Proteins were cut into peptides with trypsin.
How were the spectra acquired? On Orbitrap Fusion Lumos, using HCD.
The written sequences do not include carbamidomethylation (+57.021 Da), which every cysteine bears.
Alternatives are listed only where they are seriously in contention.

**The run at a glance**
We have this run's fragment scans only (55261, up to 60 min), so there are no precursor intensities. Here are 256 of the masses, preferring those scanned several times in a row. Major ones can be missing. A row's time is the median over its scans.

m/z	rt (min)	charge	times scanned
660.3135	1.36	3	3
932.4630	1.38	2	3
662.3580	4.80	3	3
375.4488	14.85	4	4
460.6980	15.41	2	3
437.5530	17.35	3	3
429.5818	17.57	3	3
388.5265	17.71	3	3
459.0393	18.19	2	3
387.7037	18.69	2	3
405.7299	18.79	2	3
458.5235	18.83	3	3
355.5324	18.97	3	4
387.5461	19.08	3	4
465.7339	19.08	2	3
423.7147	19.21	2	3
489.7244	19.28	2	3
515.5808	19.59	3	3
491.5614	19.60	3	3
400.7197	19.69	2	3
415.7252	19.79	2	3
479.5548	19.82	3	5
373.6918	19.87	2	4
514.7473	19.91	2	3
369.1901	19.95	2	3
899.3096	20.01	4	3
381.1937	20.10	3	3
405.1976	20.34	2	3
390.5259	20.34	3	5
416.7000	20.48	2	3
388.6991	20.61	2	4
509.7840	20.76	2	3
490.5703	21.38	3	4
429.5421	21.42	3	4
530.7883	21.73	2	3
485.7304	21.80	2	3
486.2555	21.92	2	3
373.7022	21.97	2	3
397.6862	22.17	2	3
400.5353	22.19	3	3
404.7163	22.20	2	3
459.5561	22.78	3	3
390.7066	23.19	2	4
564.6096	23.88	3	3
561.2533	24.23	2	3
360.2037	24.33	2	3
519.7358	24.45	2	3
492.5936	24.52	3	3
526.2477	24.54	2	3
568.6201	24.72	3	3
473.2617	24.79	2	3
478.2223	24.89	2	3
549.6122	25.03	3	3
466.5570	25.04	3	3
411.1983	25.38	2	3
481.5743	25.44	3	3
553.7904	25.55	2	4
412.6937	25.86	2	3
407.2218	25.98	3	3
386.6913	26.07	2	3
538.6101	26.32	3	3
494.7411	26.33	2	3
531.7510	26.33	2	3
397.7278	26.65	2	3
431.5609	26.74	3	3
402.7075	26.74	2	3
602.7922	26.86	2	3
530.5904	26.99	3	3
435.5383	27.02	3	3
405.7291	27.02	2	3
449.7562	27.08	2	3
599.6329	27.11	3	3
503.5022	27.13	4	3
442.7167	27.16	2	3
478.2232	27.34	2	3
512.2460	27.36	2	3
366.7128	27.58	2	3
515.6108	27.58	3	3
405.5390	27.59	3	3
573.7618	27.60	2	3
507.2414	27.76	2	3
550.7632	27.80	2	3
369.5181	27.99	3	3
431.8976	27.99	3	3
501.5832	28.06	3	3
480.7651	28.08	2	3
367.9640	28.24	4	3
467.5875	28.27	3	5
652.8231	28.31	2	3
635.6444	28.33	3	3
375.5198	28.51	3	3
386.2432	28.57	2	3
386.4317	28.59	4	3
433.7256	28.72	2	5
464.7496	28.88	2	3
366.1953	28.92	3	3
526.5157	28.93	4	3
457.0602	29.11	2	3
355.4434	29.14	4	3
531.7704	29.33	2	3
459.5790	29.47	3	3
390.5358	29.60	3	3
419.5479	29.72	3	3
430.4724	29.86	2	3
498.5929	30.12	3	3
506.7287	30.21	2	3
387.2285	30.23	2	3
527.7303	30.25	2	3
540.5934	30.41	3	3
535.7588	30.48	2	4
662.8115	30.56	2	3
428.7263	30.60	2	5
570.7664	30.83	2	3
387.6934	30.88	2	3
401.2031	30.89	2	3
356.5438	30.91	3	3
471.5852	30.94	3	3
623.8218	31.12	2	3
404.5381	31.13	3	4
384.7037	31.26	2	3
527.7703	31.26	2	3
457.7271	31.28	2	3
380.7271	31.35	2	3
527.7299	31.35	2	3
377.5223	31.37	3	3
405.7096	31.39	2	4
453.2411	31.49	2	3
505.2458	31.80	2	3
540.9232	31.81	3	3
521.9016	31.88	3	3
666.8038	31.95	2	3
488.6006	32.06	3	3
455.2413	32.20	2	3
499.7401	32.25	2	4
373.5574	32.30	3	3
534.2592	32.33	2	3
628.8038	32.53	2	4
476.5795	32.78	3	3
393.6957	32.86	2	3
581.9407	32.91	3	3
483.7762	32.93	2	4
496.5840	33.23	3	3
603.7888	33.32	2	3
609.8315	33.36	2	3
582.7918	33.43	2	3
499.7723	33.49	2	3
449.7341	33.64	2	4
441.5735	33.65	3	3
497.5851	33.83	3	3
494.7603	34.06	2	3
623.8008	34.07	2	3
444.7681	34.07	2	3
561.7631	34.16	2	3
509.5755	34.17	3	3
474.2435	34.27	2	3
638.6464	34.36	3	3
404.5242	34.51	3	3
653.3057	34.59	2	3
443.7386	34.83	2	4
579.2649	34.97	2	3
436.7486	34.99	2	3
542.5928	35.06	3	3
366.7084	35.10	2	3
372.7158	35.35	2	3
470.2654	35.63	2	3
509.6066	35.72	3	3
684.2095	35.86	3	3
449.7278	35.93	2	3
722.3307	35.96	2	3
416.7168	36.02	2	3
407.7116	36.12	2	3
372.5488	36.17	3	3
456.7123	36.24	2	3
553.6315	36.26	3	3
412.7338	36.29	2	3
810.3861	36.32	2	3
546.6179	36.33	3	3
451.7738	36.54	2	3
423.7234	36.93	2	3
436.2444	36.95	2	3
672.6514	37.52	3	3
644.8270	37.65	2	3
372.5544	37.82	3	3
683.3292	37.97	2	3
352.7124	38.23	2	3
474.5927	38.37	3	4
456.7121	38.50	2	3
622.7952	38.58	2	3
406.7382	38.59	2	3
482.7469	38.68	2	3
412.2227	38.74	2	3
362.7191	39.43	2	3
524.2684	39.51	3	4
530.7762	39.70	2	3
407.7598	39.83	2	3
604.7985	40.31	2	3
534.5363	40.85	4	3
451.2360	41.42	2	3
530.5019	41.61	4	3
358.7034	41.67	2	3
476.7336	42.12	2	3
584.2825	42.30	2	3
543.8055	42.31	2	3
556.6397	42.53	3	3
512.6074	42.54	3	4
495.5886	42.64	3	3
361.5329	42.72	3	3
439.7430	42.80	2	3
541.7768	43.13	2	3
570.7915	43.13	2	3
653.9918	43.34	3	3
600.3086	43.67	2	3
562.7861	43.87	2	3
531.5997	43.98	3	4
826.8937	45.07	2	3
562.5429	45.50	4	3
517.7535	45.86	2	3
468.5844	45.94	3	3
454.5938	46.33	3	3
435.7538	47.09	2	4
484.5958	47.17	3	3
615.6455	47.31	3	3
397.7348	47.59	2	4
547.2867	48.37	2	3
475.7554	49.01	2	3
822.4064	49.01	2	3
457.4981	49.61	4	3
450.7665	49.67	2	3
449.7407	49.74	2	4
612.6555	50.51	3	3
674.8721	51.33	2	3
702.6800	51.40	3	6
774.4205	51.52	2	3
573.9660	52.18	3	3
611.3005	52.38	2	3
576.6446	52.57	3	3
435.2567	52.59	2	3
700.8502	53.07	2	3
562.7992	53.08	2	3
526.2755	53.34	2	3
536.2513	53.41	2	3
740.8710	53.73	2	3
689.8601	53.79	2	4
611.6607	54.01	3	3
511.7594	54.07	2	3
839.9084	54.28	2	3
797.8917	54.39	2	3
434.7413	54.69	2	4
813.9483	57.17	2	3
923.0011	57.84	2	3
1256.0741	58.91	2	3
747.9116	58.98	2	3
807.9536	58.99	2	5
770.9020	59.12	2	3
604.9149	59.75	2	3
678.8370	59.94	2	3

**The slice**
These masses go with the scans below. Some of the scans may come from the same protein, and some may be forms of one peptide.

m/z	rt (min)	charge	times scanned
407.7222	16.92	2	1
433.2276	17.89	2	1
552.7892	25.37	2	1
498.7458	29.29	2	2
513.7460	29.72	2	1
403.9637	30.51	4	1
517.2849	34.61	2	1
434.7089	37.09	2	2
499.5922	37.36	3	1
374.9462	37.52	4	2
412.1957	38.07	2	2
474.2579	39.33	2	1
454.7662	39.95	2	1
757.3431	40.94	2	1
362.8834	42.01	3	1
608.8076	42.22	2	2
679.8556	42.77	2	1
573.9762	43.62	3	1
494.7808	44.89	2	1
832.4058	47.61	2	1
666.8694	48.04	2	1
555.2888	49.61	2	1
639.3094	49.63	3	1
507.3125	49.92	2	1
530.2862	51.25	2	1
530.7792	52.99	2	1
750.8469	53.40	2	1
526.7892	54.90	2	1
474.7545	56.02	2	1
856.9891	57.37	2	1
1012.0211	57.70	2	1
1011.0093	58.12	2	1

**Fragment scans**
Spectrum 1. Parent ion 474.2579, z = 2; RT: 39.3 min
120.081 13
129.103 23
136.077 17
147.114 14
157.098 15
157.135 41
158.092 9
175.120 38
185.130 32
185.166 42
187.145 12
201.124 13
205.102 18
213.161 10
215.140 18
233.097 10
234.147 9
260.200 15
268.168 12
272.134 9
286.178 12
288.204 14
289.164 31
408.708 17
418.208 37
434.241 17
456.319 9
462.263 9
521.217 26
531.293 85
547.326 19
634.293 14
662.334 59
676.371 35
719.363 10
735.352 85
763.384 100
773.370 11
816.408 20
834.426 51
Putative peptide: LATMIENR
Match confidence: 0.99
Other contenders: none
Assignments: 157.135 -> a2 | 158.092 -> y1-17 | 175.120 -> y1 | 185.130 -> b2 | 205.102 -> internal TM-28 | 233.097 -> internal TM | 268.168 -> b3-18 | 272.134 -> y2-17 | 286.178 -> b3 | 289.164 -> y2 | 408.708 -> y7-18(2+) | 418.208 -> y3 | 531.293 -> y4 | 662.334 -> y5 | 763.384 -> y6 | 816.408 -> y7-18 | 834.426 -> y7

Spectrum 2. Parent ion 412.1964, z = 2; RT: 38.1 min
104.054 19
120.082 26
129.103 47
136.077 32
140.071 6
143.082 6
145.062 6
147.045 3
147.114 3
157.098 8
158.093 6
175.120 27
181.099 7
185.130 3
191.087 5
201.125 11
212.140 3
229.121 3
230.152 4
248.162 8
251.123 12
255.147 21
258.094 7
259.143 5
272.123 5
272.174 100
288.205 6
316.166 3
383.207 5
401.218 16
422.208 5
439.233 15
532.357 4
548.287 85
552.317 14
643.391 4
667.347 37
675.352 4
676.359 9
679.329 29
Putative peptide: GSMFEPR
Match confidence: 0.99
Other contenders: none
Assignments: 104.054 -> imm(M) | 120.082 -> imm(F) | 145.062 -> b2 | 158.093 -> y1-17 | 175.120 -> y1 | 255.147 -> y2-17 | 258.094 -> b3-18 | 272.174 -> y2 | 383.207 -> y3-18 | 401.218 -> y3 | 548.287 -> y4 | 679.329 -> y5

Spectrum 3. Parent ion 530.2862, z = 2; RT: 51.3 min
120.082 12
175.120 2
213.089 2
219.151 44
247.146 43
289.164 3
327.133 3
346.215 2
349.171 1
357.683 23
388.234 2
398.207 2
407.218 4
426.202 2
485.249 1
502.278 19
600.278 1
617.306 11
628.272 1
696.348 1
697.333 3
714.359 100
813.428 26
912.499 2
Putative peptide: FVVPDNVGGR
Match confidence: 0.99
Other contenders: none
Assignments: 120.082 -> imm(F) | 175.120 -> y1 | 213.089 -> internal PD | 219.151 -> a2 | 247.146 -> b2 | 289.164 -> y3 | 327.133 -> internal PDN | 346.215 -> b3 | 349.171 -> y7-17(2+) | 357.683 -> y7(2+) | 388.234 -> y4 | 407.218 -> y8(2+) | 426.202 -> internal VPDN | 485.249 -> y5-17 | 502.278 -> y5 | 600.278 -> y6-17 | 617.306 -> y6 | 696.348 -> y7-18 | 697.333 -> y7-17 | 714.359 -> y7 | 813.428 -> y8 | 912.499 -> y9

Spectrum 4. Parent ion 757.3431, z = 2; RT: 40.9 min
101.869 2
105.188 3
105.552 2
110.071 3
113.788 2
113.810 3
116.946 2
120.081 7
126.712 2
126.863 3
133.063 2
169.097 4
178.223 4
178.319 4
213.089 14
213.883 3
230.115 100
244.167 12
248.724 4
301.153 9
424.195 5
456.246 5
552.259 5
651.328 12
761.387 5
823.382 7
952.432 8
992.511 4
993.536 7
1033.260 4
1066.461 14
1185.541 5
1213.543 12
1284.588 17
Putative peptide: AGHGTQVGDEGGFAPN
Match confidence: 0.99
Other contenders: none
Assignments: 110.071 -> imm(H) | 120.081 -> imm(F) | 133.063 -> y1 | 213.089 -> y2-17 | 230.115 -> y2 | 301.153 -> y3 | 424.195 -> b5 | 552.259 -> b6 | 651.328 -> b7 | 823.382 -> b9 | 952.432 -> b10 | 1066.461 -> b12 | 1185.541 -> a13 | 1213.543 -> b13 | 1284.588 -> b14

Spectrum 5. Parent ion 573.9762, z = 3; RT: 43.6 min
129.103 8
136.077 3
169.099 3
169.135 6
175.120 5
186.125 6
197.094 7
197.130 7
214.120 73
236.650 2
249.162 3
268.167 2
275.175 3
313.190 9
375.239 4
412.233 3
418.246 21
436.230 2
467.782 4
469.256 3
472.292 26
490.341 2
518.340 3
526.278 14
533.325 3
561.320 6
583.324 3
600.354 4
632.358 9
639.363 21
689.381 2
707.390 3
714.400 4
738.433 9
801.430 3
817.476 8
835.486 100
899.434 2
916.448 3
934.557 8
Putative peptide: KIYITGQDSNQPSLR
Match confidence: 0.99
Other contenders: none
Assignments: 136.077 -> imm(Y) | 175.120 -> y1 | 236.650 -> y4(2+) | 375.239 -> y3 | 472.292 -> y4 | 490.341 -> a4 | 518.340 -> b4 | 583.324 -> y5-17 | 600.354 -> y5 | 714.400 -> y6 | 801.430 -> y7 | 899.434 -> y8-17 | 916.448 -> y8

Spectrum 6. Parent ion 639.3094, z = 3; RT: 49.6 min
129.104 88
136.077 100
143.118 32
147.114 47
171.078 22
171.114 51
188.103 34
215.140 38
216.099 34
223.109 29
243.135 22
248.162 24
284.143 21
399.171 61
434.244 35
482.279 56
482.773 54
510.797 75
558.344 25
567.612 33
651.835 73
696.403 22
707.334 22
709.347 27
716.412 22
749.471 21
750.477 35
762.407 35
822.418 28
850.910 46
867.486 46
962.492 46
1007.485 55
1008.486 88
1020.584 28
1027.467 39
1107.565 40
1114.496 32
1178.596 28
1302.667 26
Putative peptide: NTPWDPDKAESANELTK
Match confidence: 0.90
Other contenders: none
Assignments: 129.104 -> y1-18 | 147.114 -> y1 | 188.103 -> a2 | 216.099 -> b2 | 248.162 -> y2 | 399.171 -> internal PWD | 567.612 -> y15(3+) | 651.835 -> y12(2+) | 709.347 -> y13(2+) | 762.407 -> y7 | 850.910 -> y15(2+) | 962.492 -> y9 | 1007.485 -> b9-18 | 1302.667 -> y12

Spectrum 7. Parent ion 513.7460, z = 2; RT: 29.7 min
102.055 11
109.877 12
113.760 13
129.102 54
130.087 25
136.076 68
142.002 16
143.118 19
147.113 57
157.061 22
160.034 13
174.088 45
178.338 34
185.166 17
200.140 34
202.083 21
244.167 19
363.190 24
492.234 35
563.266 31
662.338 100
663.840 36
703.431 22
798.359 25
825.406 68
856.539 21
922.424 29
Putative peptide: NSYGIETDK
Match confidence: 0.99
Other contenders: none
Assignments: 102.055 -> imm(E) | 129.102 -> y1-18 | 130.087 -> y1-17 | 136.076 -> imm(Y) | 147.113 -> y1 | 174.088 -> a2 | 202.083 -> b2 | 363.190 -> y3 | 492.234 -> y4 | 662.338 -> y6 | 825.406 -> y7

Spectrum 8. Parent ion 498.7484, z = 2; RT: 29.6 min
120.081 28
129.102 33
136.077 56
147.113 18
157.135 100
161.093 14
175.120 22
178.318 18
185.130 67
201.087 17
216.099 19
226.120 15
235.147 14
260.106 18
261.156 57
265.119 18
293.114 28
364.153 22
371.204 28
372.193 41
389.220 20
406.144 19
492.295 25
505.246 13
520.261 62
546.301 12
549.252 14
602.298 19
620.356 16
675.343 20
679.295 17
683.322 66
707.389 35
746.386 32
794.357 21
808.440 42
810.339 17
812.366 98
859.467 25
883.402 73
Putative peptide: LAEYMQNK
Match confidence: 0.99
Other contenders: none
Assignments: 129.102 -> y1-18 | 136.077 -> imm(Y) | 147.113 -> y1 | 157.135 -> a2 | 185.130 -> b2 | 201.087 -> internal AE | 260.106 -> internal MQ | 261.156 -> y2 | 265.119 -> internal EY-28 | 293.114 -> internal EY | 364.153 -> internal AEY | 371.204 -> y3-18 | 372.193 -> y3-17 | 389.220 -> y3 | 520.261 -> y4 | 683.322 -> y5 | 794.357 -> y6-18 | 812.366 -> y6 | 883.402 -> y7

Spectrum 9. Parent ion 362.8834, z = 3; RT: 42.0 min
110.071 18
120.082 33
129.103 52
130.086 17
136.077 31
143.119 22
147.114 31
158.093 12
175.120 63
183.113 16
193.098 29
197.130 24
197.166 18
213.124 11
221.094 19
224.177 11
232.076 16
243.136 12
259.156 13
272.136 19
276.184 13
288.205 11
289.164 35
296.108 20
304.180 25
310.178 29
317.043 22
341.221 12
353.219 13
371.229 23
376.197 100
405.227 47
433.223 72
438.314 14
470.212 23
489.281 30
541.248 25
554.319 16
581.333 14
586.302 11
Putative peptide: KIEINLSNR
Match confidence: 0.99
Other contenders: none
Assignments: 158.093 -> y1-17 | 175.120 -> y1 | 224.177 -> b2-18 | 272.136 -> y2-17 | 289.164 -> y2 | 341.221 -> internal INL | 353.219 -> b3-18 | 371.229 -> b3 | 376.197 -> y3 | 489.281 -> y4 | 581.333 -> b5-17 | 586.302 -> y5-17

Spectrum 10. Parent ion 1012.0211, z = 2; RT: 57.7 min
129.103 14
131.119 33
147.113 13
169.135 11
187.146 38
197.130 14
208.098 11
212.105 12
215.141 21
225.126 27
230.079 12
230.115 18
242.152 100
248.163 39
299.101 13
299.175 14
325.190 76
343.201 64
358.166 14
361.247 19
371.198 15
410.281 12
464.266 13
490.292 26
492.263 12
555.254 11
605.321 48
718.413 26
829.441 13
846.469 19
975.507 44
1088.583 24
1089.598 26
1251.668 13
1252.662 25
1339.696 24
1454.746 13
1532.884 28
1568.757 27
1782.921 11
Putative peptide: IQTINDSYIEQIDEITK
Match confidence: 0.99
Other contenders: none
Assignments: 129.103 -> y1-18 | 147.113 -> y1 | 187.146 -> internal TI-28 | 197.130 -> internal TI-18 | 212.105 -> internal QT-18 | 215.141 -> internal TI | 225.126 -> b2-17 | 230.079 -> internal ND | 230.115 -> internal QT | 242.152 -> b2 | 248.163 -> y2 | 325.190 -> b3-18 | 343.201 -> b3 | 358.166 -> internal IDE | 361.247 -> y3 | 371.198 -> internal IEQ | 490.292 -> y4 | 605.321 -> y5 | 718.413 -> y6 | 829.441 -> y7-17 | 846.469 -> y7 | 975.507 -> y8 | 1088.583 -> y9 | 1251.668 -> y10

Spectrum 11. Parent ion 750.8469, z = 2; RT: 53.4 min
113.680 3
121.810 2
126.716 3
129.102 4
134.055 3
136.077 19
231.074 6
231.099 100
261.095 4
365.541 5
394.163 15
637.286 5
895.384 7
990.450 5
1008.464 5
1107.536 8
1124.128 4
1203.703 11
Putative peptide: YDEKTEELVYPD
Match confidence: 0.90
Other contenders: none
Assignments: 136.077 -> imm(Y) | 231.099 -> y2 | 261.095 -> b2-18 | 394.163 -> y3 | 637.286 -> b5 | 895.384 -> b7 | 990.450 -> b8-18 | 1008.464 -> b8 | 1107.536 -> b9

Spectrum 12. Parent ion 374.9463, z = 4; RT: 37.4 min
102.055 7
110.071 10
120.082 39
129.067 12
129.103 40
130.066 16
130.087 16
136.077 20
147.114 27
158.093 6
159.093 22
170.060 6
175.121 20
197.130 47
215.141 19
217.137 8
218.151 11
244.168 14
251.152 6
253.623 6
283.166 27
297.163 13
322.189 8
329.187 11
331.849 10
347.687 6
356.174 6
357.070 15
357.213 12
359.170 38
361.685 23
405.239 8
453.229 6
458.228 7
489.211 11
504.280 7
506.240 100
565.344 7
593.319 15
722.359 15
Putative peptide: IREGHELWEEAK
Match confidence: 0.90
Other contenders: none
Assignments: 102.055 -> imm(E) | 110.071 -> imm(H) | 129.103 -> y1-18 | 130.087 -> y1-17 | 147.114 -> y1 | 159.093 -> imm(W) | 218.151 -> y2 | 297.163 -> b5(2+) | 329.187 -> y3-18 | 361.685 -> b6(2+) | 458.228 -> y4-18 | 593.319 -> b5 | 722.359 -> b6

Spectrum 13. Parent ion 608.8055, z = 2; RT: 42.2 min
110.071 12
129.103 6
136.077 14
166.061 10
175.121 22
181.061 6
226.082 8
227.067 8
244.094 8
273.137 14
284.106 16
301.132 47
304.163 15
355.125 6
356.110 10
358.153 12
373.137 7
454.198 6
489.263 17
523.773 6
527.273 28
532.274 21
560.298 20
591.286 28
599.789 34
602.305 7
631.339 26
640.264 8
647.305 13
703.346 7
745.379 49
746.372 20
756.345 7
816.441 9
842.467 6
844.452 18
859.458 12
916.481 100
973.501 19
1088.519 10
Putative peptide: YHGLVDVEER
Match confidence: 0.99
Other contenders: none
Assignments: 110.071 -> imm(H) | 136.077 -> imm(Y) | 175.121 -> y1 | 273.137 -> a2 | 301.132 -> b2 | 304.163 -> y2 | 358.153 -> b3 | 527.273 -> y9(2+) | 532.274 -> y4 | 647.305 -> y5 | 746.372 -> y6 | 859.458 -> y7 | 916.481 -> y8

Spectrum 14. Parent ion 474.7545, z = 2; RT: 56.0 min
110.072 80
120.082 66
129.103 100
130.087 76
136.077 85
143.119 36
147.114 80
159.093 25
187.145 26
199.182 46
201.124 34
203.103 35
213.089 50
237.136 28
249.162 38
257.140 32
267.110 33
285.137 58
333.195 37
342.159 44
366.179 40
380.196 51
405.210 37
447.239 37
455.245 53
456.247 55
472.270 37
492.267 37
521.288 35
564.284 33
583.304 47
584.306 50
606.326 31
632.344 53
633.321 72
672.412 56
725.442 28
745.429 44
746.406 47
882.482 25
Putative peptide: TTIWNWK
Match confidence: 0.98
Other contenders: none
Assignments: 129.103 -> y1-18 | 130.087 -> y1-17 | 147.114 -> y1 | 159.093 -> imm(W) | 203.103 -> b2 | 333.195 -> y2 | 447.239 -> y3 | 633.321 -> y4 | 746.406 -> y5

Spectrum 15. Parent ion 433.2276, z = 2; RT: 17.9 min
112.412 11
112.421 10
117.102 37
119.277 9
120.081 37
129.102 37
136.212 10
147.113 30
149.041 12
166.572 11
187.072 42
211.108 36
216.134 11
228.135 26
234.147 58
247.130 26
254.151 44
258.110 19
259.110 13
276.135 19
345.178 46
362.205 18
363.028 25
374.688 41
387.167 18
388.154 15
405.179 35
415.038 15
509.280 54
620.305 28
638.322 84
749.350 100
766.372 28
Putative peptide: VQEFQSK
Match confidence: 0.99
Other contenders: none
Assignments: 120.081 -> imm(F) | 129.102 -> y1-18 | 147.113 -> y1 | 211.108 -> b2-17 | 216.134 -> y2-18 | 228.135 -> b2 | 234.147 -> y2 | 258.110 -> internal QE | 276.135 -> internal FQ | 345.178 -> y3-17 | 362.205 -> y3 | 374.688 -> y6-18(2+) | 387.167 -> internal QEF-18 | 405.179 -> internal QEF | 509.280 -> y4 | 620.305 -> y5-18 | 638.322 -> y5 | 749.350 -> y6-17 | 766.372 -> y6

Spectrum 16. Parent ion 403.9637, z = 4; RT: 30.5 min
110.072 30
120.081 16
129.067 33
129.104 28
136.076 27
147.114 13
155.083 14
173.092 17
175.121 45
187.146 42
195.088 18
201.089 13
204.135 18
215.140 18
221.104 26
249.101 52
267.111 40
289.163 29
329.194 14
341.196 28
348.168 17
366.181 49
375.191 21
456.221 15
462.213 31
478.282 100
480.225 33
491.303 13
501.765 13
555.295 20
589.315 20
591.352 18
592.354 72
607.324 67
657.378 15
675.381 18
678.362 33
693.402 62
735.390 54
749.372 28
Putative peptide: EHVNIGTIGHVDHGK
Match confidence: 0.99
Other contenders: none
Assignments: 110.072 -> imm(H) | 129.104 -> y1-18 | 147.114 -> y1 | 204.135 -> y2 | 249.101 -> b2-18 | 267.111 -> b2 | 341.196 -> y3 | 348.168 -> b3-18 | 366.181 -> b3 | 375.191 -> y7(2+) | 456.221 -> y4 | 462.213 -> b4-18 | 480.225 -> b4 | 501.765 -> y10-18(2+) | 555.295 -> y5 | 749.372 -> y7

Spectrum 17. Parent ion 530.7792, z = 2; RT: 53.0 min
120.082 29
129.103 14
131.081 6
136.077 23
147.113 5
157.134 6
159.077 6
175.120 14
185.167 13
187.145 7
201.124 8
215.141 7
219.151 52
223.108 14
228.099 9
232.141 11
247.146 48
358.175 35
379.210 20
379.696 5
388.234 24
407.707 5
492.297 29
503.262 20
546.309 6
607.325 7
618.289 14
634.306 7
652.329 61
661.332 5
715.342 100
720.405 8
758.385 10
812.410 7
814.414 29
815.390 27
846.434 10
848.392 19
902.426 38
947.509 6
Against scan 3, the neutral mass is about 0.99 Da heavier. The peaks in common include that scan's b2, y1 and y4. Moved by the same mass, divided by the ion's charge: that scan's y5 to 503.262, y6 to 618.289, y7 to 715.342, y7(2+) to 358.175, y8 to 814.414.
Putative peptide: FVVPDN[+0.9840]VGGR
Match confidence: 0.99
Other contenders: none
Assignments: 120.082 -> imm(F) | 175.120 -> y1 | 219.151 -> a2 | 232.141 -> y2 | 247.146 -> b2 | 358.175 -> y7(2+) | 388.234 -> y4 | 407.707 -> y8(2+) | 503.262 -> y5 | 618.289 -> y6 | 715.342 -> y7 | 814.414 -> y8

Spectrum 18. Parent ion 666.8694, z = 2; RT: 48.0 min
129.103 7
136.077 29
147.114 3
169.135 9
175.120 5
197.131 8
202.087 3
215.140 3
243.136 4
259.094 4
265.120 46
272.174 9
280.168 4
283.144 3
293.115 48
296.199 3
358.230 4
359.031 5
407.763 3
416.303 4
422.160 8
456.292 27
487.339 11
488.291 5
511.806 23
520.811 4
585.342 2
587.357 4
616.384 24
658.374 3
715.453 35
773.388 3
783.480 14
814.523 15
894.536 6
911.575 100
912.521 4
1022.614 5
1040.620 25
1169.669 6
Putative peptide: YEEPVVEALRK
Match confidence: 0.99
Other contenders: none
Assignments: 129.103 -> y1-18 | 136.077 -> imm(Y) | 147.114 -> y1 | 169.135 -> internal PV-28 | 197.131 -> internal PV | 259.094 -> internal EE | 265.120 -> a2 | 293.115 -> b2 | 296.199 -> internal PVV | 358.230 -> y6(2+) | 407.763 -> y7(2+) | 416.303 -> y3 | 422.160 -> b3 | 456.292 -> y8(2+) | 487.339 -> y4 | 511.806 -> y9-18(2+) | 520.811 -> y9(2+) | 616.384 -> y5 | 715.453 -> y6 | 814.523 -> y7 | 911.575 -> y8 | 1022.614 -> y9-18 | 1040.620 -> y9 | 1169.669 -> y10

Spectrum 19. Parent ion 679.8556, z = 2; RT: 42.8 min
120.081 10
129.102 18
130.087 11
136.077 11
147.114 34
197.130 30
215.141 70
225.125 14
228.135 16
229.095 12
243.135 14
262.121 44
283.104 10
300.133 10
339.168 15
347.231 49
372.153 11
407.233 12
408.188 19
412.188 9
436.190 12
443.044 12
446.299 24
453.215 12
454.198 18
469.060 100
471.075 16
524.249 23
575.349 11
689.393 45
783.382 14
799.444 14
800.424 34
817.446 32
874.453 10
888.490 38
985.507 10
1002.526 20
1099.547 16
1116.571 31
Putative peptide: ELNNAQNEVSLK
Match confidence: 0.99
Other contenders: none
Assignments: 129.102 -> y1-18 | 130.087 -> y1-17 | 147.114 -> y1 | 215.141 -> a2 | 225.125 -> b2-18 | 228.135 -> internal LN | 229.095 -> internal NN | 243.135 -> b2 | 300.133 -> internal NNA | 339.168 -> b3-18 | 347.231 -> y3 | 372.153 -> internal QNE | 446.299 -> y4 | 453.215 -> b4-18 | 454.198 -> b4-17 | 524.249 -> b5-18 | 575.349 -> y5 | 689.393 -> y6 | 799.444 -> y7-18 | 800.424 -> y7-17 | 817.446 -> y7 | 888.490 -> y8 | 985.507 -> y9-17 | 1002.526 -> y9 | 1099.547 -> y10-17 | 1116.571 -> y10

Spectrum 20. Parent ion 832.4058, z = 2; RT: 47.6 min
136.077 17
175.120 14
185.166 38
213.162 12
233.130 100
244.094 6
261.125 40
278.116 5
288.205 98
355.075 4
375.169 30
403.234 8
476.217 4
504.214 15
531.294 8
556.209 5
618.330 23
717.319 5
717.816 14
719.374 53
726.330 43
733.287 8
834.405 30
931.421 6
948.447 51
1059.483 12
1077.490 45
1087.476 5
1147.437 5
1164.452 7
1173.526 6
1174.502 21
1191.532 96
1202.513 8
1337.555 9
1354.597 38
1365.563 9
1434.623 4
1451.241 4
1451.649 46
Putative peptide: VIPYNENDTSQDLR
Match confidence: 0.99
Other contenders: none
Assignments: 136.077 -> imm(Y) | 175.120 -> y1 | 185.166 -> a2 | 213.162 -> b2 | 233.130 -> internal PY-28 | 244.094 -> internal NE | 261.125 -> internal PY | 278.116 -> internal YN | 288.205 -> y2 | 375.169 -> internal PYN | 403.234 -> y3 | 504.214 -> internal PYNE | 531.294 -> y4 | 618.330 -> y5 | 717.319 -> y12-18(2+) | 717.816 -> y12-17(2+) | 719.374 -> y6 | 726.330 -> y12(2+) | 733.287 -> internal PYNEND | 834.405 -> y7 | 931.421 -> y8-17 | 948.447 -> y8 | 1059.483 -> y9-18 | 1077.490 -> y9 | 1173.526 -> y10-18 | 1174.502 -> y10-17 | 1191.532 -> y10 | 1354.597 -> y11 | 1434.623 -> y12-17 | 1451.649 -> y12

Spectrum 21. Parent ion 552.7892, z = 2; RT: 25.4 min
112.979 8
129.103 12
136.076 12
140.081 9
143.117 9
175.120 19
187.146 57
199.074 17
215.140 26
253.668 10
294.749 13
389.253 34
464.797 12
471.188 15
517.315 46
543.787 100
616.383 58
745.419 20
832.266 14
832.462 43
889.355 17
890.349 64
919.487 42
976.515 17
Putative peptide: QGSSEVQTLR
Match confidence: 0.99
Other contenders: none
Assignments: 175.120 -> y1 | 187.146 -> internal TL-28 | 215.140 -> internal TL | 389.253 -> y3 | 471.188 -> b5-18 | 517.315 -> y4 | 543.787 -> parent-18(2+) | 616.383 -> y5 | 745.419 -> y6 | 832.462 -> y7 | 919.487 -> y8 | 976.515 -> y9

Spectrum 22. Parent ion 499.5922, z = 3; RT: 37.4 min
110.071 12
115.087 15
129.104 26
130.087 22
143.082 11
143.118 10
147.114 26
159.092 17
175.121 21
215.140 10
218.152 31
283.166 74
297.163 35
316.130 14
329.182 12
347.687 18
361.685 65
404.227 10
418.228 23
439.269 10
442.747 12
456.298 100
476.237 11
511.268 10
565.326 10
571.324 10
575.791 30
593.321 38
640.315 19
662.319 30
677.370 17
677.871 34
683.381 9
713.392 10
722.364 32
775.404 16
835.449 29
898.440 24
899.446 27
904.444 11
Same neutral mass as scan 12, at another charge and at about the same time. The peaks in common include that scan's b5, b5(2+), b6, b6(2+), y1 and y2.
Putative peptide: IREGHELWEEAK
Match confidence: 0.99
Other contenders: none
Assignments: 110.071 -> imm(H) | 129.104 -> y1-18 | 130.087 -> y1-17 | 147.114 -> y1 | 159.092 -> imm(W) | 218.152 -> y2 | 297.163 -> b5(2+) | 316.130 -> internal WE | 329.182 -> y3-18 | 361.685 -> b6(2+) | 418.228 -> b7(2+) | 476.237 -> y4 | 511.268 -> b8(2+) | 565.326 -> a5 | 575.791 -> b9(2+) | 593.321 -> b5 | 640.315 -> b10(2+) | 662.319 -> y5 | 722.364 -> b6 | 775.404 -> y6 | 835.449 -> b7 | 904.444 -> y7

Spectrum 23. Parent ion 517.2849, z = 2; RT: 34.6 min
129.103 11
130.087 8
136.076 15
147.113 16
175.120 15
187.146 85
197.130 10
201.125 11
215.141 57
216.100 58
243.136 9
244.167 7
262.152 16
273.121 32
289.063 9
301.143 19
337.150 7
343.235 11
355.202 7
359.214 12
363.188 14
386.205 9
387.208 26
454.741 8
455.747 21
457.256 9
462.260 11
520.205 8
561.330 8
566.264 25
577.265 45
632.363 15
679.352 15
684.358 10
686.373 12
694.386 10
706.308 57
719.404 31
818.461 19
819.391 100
Putative peptide: TNVSAVVTDK
Match confidence: 0.99
Other contenders: none
Assignments: 129.103 -> y1-18 | 130.087 -> y1-17 | 147.113 -> y1 | 216.100 -> b2 | 363.188 -> y3 | 462.260 -> y4 | 561.330 -> y5 | 632.363 -> y6 | 719.404 -> y7 | 818.461 -> y8

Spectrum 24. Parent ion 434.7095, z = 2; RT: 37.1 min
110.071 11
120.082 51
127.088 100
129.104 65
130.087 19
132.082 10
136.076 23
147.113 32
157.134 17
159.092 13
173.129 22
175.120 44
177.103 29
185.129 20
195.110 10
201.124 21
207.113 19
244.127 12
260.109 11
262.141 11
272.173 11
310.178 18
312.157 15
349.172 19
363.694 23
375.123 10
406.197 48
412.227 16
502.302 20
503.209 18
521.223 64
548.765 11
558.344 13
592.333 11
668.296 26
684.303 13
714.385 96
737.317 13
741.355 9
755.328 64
Putative peptide: ISFDGSDK
Match confidence: 0.99
Other contenders: none
Assignments: 120.082 -> imm(F) | 129.104 -> y1-18 | 130.087 -> y1-17 | 147.113 -> y1 | 173.129 -> a2 | 201.124 -> b2 | 244.127 -> y2-18 | 262.141 -> y2 | 349.172 -> y3 | 406.197 -> y4 | 503.209 -> y5-18 | 521.223 -> y5 | 668.296 -> y6 | 737.317 -> y7-18 | 755.328 -> y7

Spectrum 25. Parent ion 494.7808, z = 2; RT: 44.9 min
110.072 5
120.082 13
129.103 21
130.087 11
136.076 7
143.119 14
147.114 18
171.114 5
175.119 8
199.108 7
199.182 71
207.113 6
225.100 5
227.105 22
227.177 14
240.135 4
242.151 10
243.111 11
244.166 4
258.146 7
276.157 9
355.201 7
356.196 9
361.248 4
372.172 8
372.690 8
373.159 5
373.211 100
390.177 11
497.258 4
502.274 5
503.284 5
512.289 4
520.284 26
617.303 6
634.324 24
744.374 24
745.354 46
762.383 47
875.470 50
Putative peptide: ILQNFPEK
Match confidence: 0.99
Other contenders: none
Assignments: 120.082 -> imm(F) | 129.103 -> y1-18 | 130.087 -> y1-17 | 147.114 -> y1 | 199.108 -> internal PE-28 | 199.182 -> a2 | 227.105 -> internal PE | 227.177 -> b2 | 242.151 -> internal LQ | 243.111 -> internal QN | 258.146 -> y2-18 | 276.157 -> y2 | 355.201 -> y3-18 | 356.196 -> internal LQN | 372.690 -> y6-18(2+) | 373.211 -> y3 | 390.177 -> internal QNF | 502.274 -> y4-18 | 520.284 -> y4 | 617.303 -> y5-17 | 634.324 -> y5 | 744.374 -> y6-18 | 745.354 -> y6-17 | 762.383 -> y6 | 875.470 -> y7

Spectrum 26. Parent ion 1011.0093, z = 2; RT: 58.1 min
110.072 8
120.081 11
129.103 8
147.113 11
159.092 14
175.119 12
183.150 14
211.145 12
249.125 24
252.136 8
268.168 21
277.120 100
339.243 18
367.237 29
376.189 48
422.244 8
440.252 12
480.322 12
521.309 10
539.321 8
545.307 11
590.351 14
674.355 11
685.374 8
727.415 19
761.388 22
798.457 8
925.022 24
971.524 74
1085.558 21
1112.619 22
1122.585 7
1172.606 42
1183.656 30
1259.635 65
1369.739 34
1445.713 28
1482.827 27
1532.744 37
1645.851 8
Putative peptide: FEVISWSSNPLSEEQIR
Match confidence: 0.99
Other contenders: none
Assignments: 120.081 -> imm(F) | 159.092 -> imm(W) | 175.119 -> y1 | 183.150 -> internal PL-28 | 211.145 -> internal PL | 249.125 -> a2 | 277.120 -> b2 | 376.189 -> b3 | 545.307 -> y4 | 674.355 -> y5 | 761.388 -> y6 | 971.524 -> y8 | 1085.558 -> y9 | 1172.606 -> y10 | 1259.635 -> y11 | 1445.713 -> y12 | 1532.744 -> y13 | 1645.851 -> y14

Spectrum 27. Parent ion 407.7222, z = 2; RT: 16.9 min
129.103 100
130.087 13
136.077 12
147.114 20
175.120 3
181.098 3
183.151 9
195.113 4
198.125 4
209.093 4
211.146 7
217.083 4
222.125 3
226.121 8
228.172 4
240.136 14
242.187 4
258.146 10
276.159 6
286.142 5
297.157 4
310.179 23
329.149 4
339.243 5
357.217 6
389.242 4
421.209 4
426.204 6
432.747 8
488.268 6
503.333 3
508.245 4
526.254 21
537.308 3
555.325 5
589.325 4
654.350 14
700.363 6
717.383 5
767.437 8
Putative peptide: PQAEIEK
Match confidence: 0.99
Other contenders: none
Assignments: 129.103 -> y1-18 | 130.087 -> y1-17 | 147.114 -> y1 | 198.125 -> a2 | 209.093 -> b2-17 | 226.121 -> b2 | 258.146 -> y2-18 | 276.159 -> y2 | 297.157 -> b3 | 329.149 -> internal QAE | 389.242 -> y3 | 426.204 -> b4 | 589.325 -> y5 | 700.363 -> y6-17 | 717.383 -> y6

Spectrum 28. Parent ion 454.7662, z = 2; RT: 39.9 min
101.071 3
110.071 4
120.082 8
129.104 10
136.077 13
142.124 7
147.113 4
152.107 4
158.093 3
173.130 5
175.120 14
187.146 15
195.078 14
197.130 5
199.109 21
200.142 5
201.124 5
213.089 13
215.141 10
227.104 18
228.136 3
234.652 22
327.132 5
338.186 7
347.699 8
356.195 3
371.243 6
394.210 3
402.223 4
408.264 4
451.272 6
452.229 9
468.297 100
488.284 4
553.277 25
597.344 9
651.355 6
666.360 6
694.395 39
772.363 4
Putative peptide: LTPEPPVR
Match confidence: 0.99
Other contenders: none
Assignments: 158.093 -> y1-17 | 175.120 -> y1 | 187.146 -> a2 | 197.130 -> b2-18 | 199.109 -> internal TP | 215.141 -> b2 | 227.104 -> internal PE | 234.652 -> y4(2+) | 347.699 -> y6(2+) | 371.243 -> y3 | 451.272 -> y4-17 | 468.297 -> y4 | 597.344 -> y5 | 694.395 -> y6

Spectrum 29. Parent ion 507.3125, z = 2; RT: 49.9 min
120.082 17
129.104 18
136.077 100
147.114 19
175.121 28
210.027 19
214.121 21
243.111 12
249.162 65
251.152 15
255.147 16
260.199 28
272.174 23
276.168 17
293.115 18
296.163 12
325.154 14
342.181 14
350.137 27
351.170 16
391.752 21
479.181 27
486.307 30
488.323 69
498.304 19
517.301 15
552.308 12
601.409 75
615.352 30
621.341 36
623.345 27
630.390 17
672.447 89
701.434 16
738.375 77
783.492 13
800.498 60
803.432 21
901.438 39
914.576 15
Putative peptide: VNQAISIIR
Match confidence: 0.99
Other contenders: none
Assignments: 175.121 -> y1 | 214.121 -> b2 | 325.154 -> b3-17 | 342.181 -> b3 | 391.752 -> y7-18(2+) | 488.323 -> y4 | 498.304 -> parent-18(2+) | 601.409 -> y5 | 672.447 -> y6
Probable co-eluting peptide: LYDAYELK (2+, m/z 507.77): 147.114 -> y1 | 260.199 -> y2 | 552.308 -> y4 | 623.345 -> y5 | 738.375 -> y6 | 901.438 -> y7

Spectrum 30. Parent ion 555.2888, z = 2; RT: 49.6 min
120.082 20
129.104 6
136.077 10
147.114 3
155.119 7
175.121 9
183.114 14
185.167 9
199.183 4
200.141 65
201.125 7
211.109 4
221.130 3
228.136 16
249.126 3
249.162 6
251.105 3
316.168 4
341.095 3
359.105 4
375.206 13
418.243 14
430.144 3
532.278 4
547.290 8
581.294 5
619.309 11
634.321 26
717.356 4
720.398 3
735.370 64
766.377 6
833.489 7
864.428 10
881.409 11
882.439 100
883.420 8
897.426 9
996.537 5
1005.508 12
Putative peptide: NLFTSESVGR
Match confidence: 0.99
Other contenders: none
Assignments: 120.082 -> imm(F) | 175.121 -> y1 | 200.141 -> a2 | 211.109 -> b2-17 | 221.130 -> internal FT-28 | 228.136 -> b2 | 249.126 -> internal FT | 375.206 -> b3 | 418.243 -> y4 | 547.290 -> y5 | 634.321 -> y6 | 717.356 -> y7-18 | 735.370 -> y7 | 864.428 -> y8-18 | 882.439 -> y8

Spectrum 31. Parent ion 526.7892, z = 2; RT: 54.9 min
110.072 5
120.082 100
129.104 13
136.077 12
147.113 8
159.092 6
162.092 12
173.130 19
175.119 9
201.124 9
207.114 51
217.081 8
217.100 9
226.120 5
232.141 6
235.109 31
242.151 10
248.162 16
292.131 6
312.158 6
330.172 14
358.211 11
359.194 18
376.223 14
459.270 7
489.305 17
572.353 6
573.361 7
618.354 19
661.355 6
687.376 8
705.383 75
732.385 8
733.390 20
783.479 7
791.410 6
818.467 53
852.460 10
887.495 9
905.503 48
Putative peptide: FSLSEIQTK
Match confidence: 0.99
Other contenders: none
Assignments: 120.082 -> imm(F) | 129.104 -> y1-18 | 147.113 -> y1 | 173.130 -> internal SL-28 | 201.124 -> internal SL | 207.114 -> a2 | 217.100 -> b2-18 | 235.109 -> b2 | 242.151 -> internal IQ | 248.162 -> y2 | 358.211 -> y3-18 | 359.194 -> y3-17 | 376.223 -> y3 | 489.305 -> y4 | 618.354 -> y5 | 687.376 -> y6-18 | 705.383 -> y6 | 818.467 -> y7 | 887.495 -> y8-18 | 905.503 -> y8

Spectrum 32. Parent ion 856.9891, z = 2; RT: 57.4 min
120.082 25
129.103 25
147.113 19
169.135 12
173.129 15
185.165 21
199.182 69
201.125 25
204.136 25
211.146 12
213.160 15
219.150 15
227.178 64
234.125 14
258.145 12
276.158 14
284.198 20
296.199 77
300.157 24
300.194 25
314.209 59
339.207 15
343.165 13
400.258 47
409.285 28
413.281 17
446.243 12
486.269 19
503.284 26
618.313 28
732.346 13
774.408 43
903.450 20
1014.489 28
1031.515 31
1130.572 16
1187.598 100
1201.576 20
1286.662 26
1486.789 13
Putative peptide: LLSLVGVQEGVDNIEK
Match confidence: 0.90
Other contenders: none
Assignments: 129.103 -> y1-18 | 147.113 -> y1 | 173.129 -> internal LS-28 | 185.165 -> internal LV-28 | 199.182 -> a2 | 201.125 -> internal LS | 213.160 -> internal LV | 227.178 -> b2 | 258.145 -> y2-18 | 276.158 -> y2 | 296.199 -> b3-18 | 300.194 -> internal SLV | 314.209 -> b3 | 343.165 -> internal DNI | 409.285 -> b4-18 | 413.281 -> internal LSLV | 503.284 -> y4 | 618.313 -> y5 | 774.408 -> y7 | 903.450 -> y8 | 1014.489 -> y9-17 | 1031.515 -> y9 | 1130.572 -> y10 | 1187.598 -> y11 | 1286.662 -> y12 | 1486.789 -> y14

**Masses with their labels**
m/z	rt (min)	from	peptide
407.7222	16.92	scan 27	PQAEIEK
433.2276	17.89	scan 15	VQEFQSK
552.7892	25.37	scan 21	QGSSEVQTLR
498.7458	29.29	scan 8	LAEYMQNK
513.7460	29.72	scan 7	NSYGIETDK
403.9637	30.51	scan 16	EHVNIGTIGHVDHGK
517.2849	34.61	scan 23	TNVSAVVTDK
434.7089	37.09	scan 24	ISFDGSDK
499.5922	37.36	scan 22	IREGHELWEEAK
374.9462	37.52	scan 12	IREGHELWEEAK
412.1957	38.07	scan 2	GSMFEPR
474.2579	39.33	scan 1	LATMIENR
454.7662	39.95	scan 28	LTPEPPVR
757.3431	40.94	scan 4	AGHGTQVGDEGGFAPN
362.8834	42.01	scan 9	KIEINLSNR
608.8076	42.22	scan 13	YHGLVDVEER
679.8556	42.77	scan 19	ELNNAQNEVSLK
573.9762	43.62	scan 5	KIYITGQDSNQPSLR
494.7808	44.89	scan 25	ILQNFPEK
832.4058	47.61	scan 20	VIPYNENDTSQDLR
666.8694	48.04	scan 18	YEEPVVEALRK
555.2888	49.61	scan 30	NLFTSESVGR
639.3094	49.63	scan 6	NTPWDPDKAESANELTK
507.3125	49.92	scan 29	VNQAISIIR
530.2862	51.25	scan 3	FVVPDNVGGR
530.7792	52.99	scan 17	FVVPDN[+0.9840]VGGR
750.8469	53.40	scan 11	YDEKTEELVYPD
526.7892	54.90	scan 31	FSLSEIQTK
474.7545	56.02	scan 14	TTIWNWK
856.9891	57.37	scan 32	LLSLVGVQEGVDNIEK
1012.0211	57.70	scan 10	IQTINDSYIEQIDEITK
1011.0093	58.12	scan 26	FEVISWSSNPLSEEQIR